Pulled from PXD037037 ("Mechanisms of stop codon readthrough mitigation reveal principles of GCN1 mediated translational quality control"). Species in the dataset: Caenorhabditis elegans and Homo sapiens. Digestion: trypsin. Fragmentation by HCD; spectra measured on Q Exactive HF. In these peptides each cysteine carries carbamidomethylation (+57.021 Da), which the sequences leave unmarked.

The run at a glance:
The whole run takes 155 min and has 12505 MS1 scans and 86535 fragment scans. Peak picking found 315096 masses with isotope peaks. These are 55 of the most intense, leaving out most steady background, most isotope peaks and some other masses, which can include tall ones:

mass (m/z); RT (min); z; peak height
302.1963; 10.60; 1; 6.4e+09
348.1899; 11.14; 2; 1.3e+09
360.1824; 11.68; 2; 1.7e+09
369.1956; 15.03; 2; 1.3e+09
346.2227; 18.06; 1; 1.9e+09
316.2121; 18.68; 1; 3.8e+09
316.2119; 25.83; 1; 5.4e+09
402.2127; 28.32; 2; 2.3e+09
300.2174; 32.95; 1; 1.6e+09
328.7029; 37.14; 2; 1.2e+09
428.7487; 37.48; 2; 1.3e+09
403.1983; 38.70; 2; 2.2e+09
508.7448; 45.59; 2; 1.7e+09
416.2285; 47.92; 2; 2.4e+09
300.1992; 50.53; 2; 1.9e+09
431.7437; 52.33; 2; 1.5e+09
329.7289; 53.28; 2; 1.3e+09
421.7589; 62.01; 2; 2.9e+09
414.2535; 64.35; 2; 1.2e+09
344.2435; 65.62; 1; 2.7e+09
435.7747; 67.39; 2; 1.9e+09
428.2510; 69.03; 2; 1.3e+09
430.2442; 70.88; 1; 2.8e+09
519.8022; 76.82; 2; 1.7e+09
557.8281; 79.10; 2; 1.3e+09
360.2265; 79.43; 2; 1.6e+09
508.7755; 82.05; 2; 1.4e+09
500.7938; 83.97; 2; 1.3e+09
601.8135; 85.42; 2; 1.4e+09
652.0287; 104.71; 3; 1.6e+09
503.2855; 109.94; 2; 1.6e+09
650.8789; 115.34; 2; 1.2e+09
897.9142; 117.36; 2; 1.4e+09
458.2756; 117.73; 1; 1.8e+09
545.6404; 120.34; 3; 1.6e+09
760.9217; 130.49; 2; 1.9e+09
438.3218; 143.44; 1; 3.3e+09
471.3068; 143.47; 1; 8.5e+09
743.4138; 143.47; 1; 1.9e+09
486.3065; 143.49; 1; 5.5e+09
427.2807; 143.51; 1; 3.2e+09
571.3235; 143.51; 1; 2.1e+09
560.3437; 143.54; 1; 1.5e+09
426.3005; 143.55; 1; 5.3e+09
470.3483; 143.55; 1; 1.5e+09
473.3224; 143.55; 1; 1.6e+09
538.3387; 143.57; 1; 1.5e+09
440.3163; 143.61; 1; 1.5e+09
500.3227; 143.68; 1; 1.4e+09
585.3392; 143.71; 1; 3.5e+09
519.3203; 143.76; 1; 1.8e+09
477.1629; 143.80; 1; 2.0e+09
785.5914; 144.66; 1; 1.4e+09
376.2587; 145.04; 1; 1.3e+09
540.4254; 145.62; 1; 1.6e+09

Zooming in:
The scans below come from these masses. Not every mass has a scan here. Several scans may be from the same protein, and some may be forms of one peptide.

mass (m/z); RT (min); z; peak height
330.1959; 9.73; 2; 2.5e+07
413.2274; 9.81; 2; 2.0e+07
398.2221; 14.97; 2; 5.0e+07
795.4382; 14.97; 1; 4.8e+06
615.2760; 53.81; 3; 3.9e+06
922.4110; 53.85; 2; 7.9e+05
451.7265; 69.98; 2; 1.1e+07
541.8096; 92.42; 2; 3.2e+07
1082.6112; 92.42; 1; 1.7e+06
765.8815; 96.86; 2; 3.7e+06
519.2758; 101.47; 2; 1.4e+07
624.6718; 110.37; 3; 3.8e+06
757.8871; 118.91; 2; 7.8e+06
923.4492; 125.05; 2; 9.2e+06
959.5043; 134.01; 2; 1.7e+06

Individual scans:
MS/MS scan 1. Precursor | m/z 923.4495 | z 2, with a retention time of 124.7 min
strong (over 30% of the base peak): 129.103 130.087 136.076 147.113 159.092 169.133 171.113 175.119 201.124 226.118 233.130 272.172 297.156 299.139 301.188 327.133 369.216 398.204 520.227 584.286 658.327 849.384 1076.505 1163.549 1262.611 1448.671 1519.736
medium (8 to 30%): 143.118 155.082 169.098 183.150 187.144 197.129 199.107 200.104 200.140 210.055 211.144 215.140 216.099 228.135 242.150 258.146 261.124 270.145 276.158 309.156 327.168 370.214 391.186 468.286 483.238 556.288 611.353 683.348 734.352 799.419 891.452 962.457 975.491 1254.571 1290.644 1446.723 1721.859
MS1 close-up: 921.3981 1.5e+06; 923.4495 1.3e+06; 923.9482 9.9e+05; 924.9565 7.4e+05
Interpreted peaks: 147.113 is y1 +K | 276.158 is y2 +E | 391.186 is y3 +D | 520.227 is y4 +E | 734.352 is y6 +TI | 849.384 is y7 +D | 962.457 is y8 +L | 1076.505 is y9 +N | 1163.549 is y10 +S | 1262.611 is y11 +V | 1448.671 is y12 +W | 1519.736 is y13 +A | 199.107 is b2 +TP | 327.168 is b3 +Q | 398.204 is b4 +A | 584.286 is b5 +W | 683.348 is b6 +V | 129.103 is y1-H2O | 130.087 is y1-NH3 | 258.146 is y2-H2O | 309.156 is b3-H2O | 171.113 is a2 | 556.288 is a5 | 297.156 is internal-PQA | 483.238 is internal-PQAW | 159.092 is imm(W)
Call: TPQAWVSNLDTIEDEK (99%)

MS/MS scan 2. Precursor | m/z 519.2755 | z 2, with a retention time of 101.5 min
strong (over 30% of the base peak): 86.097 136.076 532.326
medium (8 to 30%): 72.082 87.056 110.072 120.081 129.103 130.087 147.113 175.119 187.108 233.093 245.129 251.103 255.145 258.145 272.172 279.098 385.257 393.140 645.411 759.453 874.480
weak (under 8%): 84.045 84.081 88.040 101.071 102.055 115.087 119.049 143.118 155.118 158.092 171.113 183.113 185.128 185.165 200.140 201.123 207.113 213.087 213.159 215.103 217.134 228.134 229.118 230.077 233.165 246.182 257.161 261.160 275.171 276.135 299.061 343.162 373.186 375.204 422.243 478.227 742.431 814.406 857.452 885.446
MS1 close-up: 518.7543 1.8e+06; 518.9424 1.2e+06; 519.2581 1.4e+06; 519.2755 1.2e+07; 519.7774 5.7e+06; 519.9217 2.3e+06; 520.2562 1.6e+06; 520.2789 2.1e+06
Interpreted peaks: 175.119 is y1 +R | 272.172 is y2 +P | 385.257 is y3 +I | 532.326 is y4 +F | 645.411 is y5 +L | 759.453 is y6 +N | 874.480 is y7 +D | 279.098 is b2 +YD | 393.140 is b3 +N | 158.092 is y1-NH3 | 255.145 is y2-NH3 | 742.431 is y6-NH3 | 857.452 is y7-NH3 | 251.103 is a2 | 200.140 is internal-NL-CO | 228.134 is internal-NL | 230.077 is internal-DN | 233.165 is internal-LF-CO | 261.160 is internal-LF | 343.162 is internal-DNL | 375.204 is internal-NLF | 86.097 is imm(L/I) | 87.056 is imm(N) | 88.040 is imm(D) | 120.081 is imm(F) | 136.076 is imm(Y)
Call: YDNLFIPR (99%)

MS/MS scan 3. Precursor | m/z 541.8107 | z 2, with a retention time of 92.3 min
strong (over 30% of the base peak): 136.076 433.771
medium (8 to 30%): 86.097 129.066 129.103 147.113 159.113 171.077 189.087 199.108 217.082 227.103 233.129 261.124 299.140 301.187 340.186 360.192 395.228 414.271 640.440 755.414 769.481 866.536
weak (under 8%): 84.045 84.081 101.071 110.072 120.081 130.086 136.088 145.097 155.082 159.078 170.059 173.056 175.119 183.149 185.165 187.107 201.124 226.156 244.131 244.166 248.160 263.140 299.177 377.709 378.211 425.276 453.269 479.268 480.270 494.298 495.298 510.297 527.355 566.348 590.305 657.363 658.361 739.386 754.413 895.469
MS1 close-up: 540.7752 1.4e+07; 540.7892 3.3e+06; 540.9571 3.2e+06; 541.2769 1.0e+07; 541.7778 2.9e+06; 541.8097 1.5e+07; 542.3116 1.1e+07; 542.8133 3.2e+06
Interpreted peaks: 147.113 is y1 +K | 244.166 is y2 +P | 301.187 is y3 +G | 414.271 is y4 +I | 527.355 is y5 +L | 640.440 is y6 +L | 769.481 is y7 +E | 866.536 is y8 +P | 433.771 is y8(2+) | 217.082 is b2 +TD | 129.103 is y1-H2O | 130.086 is y1-NH3 | 226.156 is y2-H2O | 189.087 is a2 | 340.186 is internal-PEL | 453.269 is internal-PELL | 84.045 is imm(E-H2O) | 84.081 is imm(K-NH3) | 86.097 is imm(L/I)
Call: TDPELLIGPK (99%)
Likely co-fragmented peptide: YYPYVFTK, charge 2, m/z 540.78; its peaks: 248.160 is y2 | 395.228 is y3 | 494.298 is y4 | 657.363 is y5 | 754.413 is y6

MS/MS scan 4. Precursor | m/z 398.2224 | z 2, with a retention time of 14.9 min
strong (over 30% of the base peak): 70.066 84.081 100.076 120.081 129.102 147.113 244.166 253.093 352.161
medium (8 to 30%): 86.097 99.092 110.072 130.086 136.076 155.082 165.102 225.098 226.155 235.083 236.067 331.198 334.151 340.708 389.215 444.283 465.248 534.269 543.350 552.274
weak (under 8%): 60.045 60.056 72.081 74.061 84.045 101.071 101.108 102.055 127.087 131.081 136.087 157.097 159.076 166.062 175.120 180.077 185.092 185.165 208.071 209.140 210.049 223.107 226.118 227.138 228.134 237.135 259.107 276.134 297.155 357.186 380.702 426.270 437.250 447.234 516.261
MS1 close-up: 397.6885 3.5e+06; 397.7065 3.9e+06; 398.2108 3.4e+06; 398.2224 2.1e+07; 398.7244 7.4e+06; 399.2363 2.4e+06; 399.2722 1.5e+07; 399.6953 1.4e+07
Interpreted peaks: 147.113 is y1 +K | 244.166 is y2 +P | 331.198 is y3 +S | 444.283 is y4 +L | 543.350 is y5 +V | 340.708 is y6(2+) +H | 253.093 is b2 +DH | 352.161 is b3 +V | 465.248 is b4 +L | 552.274 is b5 +S | 129.102 is y1-H2O | 130.086 is y1-NH3 | 226.155 is y2-H2O | 227.138 is y2-NH3 | 426.270 is y4-H2O | 235.083 is b2-H2O | 334.151 is b3-H2O | 447.234 is b4-H2O | 534.269 is b5-H2O | 225.098 is a2 | 437.250 is a4 | 389.215 is parent-H2O(2+) | 157.097 is internal-SP-CO | 185.092 is internal-SP | 209.140 is internal-HV-CO | 237.135 is internal-HV | 60.045 is imm(S) | 70.066 is imm(P) | 72.081 is imm(V) | 84.081 is imm(K-NH3) | 86.097 is imm(L/I) | 101.108 is imm(K) | 110.072 is imm(H)
Call: DHVLSPK (99%)

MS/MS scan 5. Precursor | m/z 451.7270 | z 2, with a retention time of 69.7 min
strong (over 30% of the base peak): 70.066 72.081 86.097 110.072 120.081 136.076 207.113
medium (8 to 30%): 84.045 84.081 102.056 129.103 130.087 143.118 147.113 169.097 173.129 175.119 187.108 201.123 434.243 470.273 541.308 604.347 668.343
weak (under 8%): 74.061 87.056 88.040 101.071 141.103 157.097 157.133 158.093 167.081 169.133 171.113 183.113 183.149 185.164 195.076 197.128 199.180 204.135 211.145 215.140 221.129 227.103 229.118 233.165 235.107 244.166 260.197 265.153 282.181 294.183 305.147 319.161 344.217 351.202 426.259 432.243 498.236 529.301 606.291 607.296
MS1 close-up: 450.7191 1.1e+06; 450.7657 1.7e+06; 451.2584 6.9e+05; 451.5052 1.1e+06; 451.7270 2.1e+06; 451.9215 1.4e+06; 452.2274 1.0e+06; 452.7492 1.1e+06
Interpreted peaks: 147.113 is y1 +K | 294.183 is y2 +F | 351.202 is y3 +G | 498.236 is y4 +M[Oxidation] | 668.343 is y6 +GI | 235.107 is b2 +AY | 129.103 is y1-H2O | 130.087 is y1-NH3 | 604.347 is y6-CH4SO | 207.113 is a2 | 143.118 is internal-GI-CO | 171.113 is internal-GI | 84.081 is imm(K-NH3) | 86.097 is imm(L/I) | 120.081 is imm(F) | 136.076 is imm(Y)
Call: AYGIM[Oxidation]GFK (99%)

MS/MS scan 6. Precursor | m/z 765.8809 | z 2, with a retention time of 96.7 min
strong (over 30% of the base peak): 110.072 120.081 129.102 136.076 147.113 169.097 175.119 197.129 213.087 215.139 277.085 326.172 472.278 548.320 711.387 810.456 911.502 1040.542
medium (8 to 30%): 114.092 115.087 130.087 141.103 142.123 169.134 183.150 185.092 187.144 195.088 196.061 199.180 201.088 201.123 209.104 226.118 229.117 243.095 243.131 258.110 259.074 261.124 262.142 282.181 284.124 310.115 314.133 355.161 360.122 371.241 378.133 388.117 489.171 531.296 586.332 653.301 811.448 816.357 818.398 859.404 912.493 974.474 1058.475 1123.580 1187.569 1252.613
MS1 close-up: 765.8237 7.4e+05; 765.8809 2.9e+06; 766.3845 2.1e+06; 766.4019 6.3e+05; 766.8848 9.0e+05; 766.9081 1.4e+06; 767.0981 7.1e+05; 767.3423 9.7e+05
Interpreted peaks: 175.119 is y1 +R | 548.320 is y4 +PYI | 711.387 is y5 +Y | 810.456 is y6 +V | 911.502 is y7 +T | 1040.542 is y8 +E | 1187.569 is y9 +M[Oxidation] | 215.139 is b2 +LT | 531.296 is y4-NH3 | 1123.580 is y9-CH4SO | 197.129 is b2-H2O | 326.172 is b3-H2O | 187.144 is a2 | 360.122 is internal-TEM[Oxidation]-H2O | 378.133 is internal-TEM[Oxidation] | 136.076 is imm(Y)
Call: LTEM[Oxidation]ETVYPYIR (99%)

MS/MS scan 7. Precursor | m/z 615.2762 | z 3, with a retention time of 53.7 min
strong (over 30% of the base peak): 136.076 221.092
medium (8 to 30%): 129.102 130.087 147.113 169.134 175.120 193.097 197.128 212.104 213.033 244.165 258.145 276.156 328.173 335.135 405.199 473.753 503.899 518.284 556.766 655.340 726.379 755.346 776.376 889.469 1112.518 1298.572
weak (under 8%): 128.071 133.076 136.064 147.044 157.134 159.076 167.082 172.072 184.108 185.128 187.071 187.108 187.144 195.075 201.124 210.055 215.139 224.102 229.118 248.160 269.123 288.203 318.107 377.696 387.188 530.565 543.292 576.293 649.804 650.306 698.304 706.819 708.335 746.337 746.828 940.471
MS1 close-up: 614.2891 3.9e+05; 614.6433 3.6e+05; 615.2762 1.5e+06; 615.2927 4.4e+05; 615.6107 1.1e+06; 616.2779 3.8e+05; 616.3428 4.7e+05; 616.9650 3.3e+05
Interpreted peaks: 147.113 is y1 +K | 276.156 is y2 +E | 405.199 is y3 +E | 518.284 is y4 +L | 655.340 is y5 +H | 328.173 is y5(2+) | 726.379 is y6 +A | 940.471 is y8 +DV | 1112.518 is y10 +GD | 556.766 is y10(2+) | 649.804 is y12(2+) +GE | 706.819 is y13(2+) +N | 755.346 is y14(2+) +P | 503.899 is y14(3+) | 221.092 is b2 +YG | 335.135 is b3 +N | 129.102 is y1-H2O | 130.087 is y1-NH3 | 258.145 is y2-H2O | 387.188 is y3-H2O | 698.304 is y13-NH3(2+) | 746.337 is y14-H2O(2+) | 746.828 is y14-NH3(2+) | 318.107 is b3-NH3 | 193.097 is a2 | 159.076 is internal-GE-CO | 172.072 is internal-GN | 184.108 is internal-NP-CO | 187.071 is internal-GE | 212.104 is internal-NP | 269.123 is internal-GNP | 136.076 is imm(Y) | 650.306 is y12(2+) M+1
Call: YGNPNGEGDDVAHLEEK (99%)

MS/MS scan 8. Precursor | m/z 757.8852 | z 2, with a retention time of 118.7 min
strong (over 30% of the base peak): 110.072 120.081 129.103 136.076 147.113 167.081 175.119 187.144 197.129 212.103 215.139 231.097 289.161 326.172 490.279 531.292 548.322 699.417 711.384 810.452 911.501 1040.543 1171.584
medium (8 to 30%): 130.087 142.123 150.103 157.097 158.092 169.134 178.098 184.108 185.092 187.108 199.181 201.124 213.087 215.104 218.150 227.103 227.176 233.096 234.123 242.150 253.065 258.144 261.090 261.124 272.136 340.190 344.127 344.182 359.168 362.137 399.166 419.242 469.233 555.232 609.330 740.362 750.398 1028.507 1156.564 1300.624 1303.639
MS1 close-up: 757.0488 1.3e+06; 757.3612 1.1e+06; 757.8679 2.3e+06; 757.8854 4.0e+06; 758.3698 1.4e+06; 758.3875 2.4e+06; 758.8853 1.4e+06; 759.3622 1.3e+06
Relative to scan 6, the neutral mass is about 15.99 Da lighter. Shared peaks include scan 6's b2, y1, y4, y5, y6, y7 and y8. Moved by the same mass: scan 6's y9 to 1171.584.
Interpreted peaks: 175.119 is y1 +R | 548.322 is y4 +PYI | 711.384 is y5 +Y | 810.452 is y6 +V | 911.501 is y7 +T | 1040.543 is y8 +E | 1171.584 is y9 +M | 1300.624 is y10 +E | 215.139 is b2 +LT | 344.182 is b3 +E | 158.092 is y1-NH3 | 531.292 is y4-NH3 | 197.129 is b2-H2O | 326.172 is b3-H2O | 187.144 is a2 | 201.124 is internal-TV | 213.087 is internal-TE-H2O | 231.097 is internal-TE | 233.096 is internal-EM-CO | 261.090 is internal-EM | 261.124 is internal-YP | 344.127 is internal-TEM-H2O | 362.137 is internal-TEM | 136.076 is imm(Y)
Call: LTEMETVYPYIR (99%)

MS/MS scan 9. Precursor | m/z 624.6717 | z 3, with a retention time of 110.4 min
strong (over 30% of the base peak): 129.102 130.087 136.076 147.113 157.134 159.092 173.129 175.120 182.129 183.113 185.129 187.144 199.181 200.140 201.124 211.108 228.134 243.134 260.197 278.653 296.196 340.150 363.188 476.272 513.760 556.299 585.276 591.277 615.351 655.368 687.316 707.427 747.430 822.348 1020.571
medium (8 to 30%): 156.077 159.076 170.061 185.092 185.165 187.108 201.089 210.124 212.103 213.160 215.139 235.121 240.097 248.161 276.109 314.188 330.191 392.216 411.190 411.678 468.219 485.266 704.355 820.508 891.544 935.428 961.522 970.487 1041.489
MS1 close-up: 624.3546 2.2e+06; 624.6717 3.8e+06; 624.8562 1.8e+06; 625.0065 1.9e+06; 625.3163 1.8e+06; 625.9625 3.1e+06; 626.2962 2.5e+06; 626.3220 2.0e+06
Interpreted peaks: 147.113 is y1 +K | 363.188 is y3 +SE | 476.272 is y4 +L | 747.430 is y7 +SAI | 961.522 is y9 +DV | 235.121 is b2 +HP | 485.266 is b4 +LH | 243.134 is b4(2+) | 556.299 is b5 +A | 278.653 is b5(2+) | 655.368 is b6 +V | 392.216 is b7(2+) +Q | 513.760 is b9(2+) +QD | 129.102 is y1-H2O | 130.087 is y1-NH3 | 330.191 is b3-H2O
Call: HPLHAVQQDVSAILSEK (99%)

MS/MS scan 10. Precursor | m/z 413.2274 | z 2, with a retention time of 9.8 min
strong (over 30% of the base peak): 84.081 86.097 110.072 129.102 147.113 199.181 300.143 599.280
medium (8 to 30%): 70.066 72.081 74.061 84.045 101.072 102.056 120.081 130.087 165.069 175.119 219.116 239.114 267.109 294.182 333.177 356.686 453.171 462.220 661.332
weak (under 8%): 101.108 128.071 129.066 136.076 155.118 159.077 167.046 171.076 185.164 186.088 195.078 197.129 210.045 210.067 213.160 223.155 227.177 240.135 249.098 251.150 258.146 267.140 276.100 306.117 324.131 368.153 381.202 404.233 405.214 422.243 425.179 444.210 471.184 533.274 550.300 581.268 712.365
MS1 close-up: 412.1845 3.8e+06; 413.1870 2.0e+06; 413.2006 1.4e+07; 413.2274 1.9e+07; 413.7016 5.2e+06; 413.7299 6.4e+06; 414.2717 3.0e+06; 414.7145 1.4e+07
Interpreted peaks: 147.113 is y1 +K | 333.177 is y3 +GE | 462.220 is y4 +E | 599.280 is y5 +H | 300.143 is y5(2+) | 712.365 is y6 +I | 356.686 is y6(2+) | 227.177 is b2 +LI | 550.300 is b5 +HEG | 129.102 is y1-H2O | 130.087 is y1-NH3 | 258.146 is y2-H2O | 444.210 is y4-H2O | 581.268 is y5-H2O | 661.332 is b6-H2O | 199.181 is a2 | 223.155 is internal-IH-CO | 239.114 is internal-HE-CO | 249.098 is internal-HE-H2O | 251.150 is internal-IH | 267.109 is internal-HE | 324.131 is internal-HEG | 453.171 is internal-HEGE | 84.045 is imm(E-H2O) | 84.081 is imm(K-NH3) | 86.097 is imm(L/I) | 101.108 is imm(K) | 102.056 is imm(E) | 110.072 is imm(H)
Call: LIHEGEK (99%)

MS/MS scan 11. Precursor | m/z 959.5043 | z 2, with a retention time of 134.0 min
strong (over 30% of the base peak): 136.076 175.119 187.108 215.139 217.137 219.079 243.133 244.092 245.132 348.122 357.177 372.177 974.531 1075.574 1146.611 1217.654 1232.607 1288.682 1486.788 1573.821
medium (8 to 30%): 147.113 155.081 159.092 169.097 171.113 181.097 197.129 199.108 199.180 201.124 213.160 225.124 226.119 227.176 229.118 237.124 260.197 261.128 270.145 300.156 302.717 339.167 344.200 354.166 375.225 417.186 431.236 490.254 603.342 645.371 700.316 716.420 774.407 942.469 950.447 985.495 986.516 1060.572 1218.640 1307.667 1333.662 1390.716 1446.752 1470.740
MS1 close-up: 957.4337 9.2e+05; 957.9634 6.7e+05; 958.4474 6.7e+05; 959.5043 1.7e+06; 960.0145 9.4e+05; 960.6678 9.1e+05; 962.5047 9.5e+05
Interpreted peaks: 175.119 is y1 +R | 645.371 is y5 | 774.407 is y6 +E | 974.531 is y8 +SI | 1075.574 is y9 +T | 1146.611 is y10 +A | 1217.654 is y11 +A | 1288.682 is y12 +A | 1486.788 is y14 +PT | 1573.821 is y15 +S | 245.132 is b2 +ML | 344.200 is b3 +V | 431.236 is b4 +S | 217.137 is a2 | 270.145 is internal-PTA | 357.177 is internal-SPTA
Call: MLVSPTAAATSIEQQTIR picked at isotope +1 (90%)

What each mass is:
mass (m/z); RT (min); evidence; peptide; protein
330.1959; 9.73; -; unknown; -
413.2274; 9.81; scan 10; LIHEGEK; cest-25
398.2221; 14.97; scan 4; DHVLSPK; cest-25
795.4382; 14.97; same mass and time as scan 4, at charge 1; DHVLSPK; cest-25
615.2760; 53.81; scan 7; YGNPNGEGDDVAHLEEK; cest-25
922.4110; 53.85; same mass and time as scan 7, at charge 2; YGNPNGEGDDVAHLEEK; cest-25
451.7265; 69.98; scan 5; AYGIM[Oxidation]GFK; cest-25
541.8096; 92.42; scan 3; TDPELLIGPK; cest-25
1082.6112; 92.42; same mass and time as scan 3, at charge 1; TDPELLIGPK; cest-25
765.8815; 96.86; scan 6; LTEM[Oxidation]ETVYPYIR; ctg-1
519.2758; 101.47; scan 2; YDNLFIPR; cest-25
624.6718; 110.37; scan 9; HPLHAVQQDVSAILSEK; cest-25
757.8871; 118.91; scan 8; LTEMETVYPYIR; ctg-1
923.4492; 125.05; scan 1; TPQAWVSNLDTIEDEK; mrpl-4
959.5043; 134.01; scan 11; MLVSPTAAATSIEQQTIR picked at isotope +1; ctg-1

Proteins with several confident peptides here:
- Scans 2, 3, 4, 5, 7, 9 and 10: 7 peptides of Carboxylesterase type B domain-containing protein (cest-25, Q9BL43). These scans cover residues 31-37, 83-89, 292-309, 344-360, 434-441 and 488-504 of its 550 residues.
- Scans 6, 8 and 11: 2 peptides of Protein ctg-1 (ctg-1, O17907). These scans cover residues 1-18 and 327-338 of its 383 residues.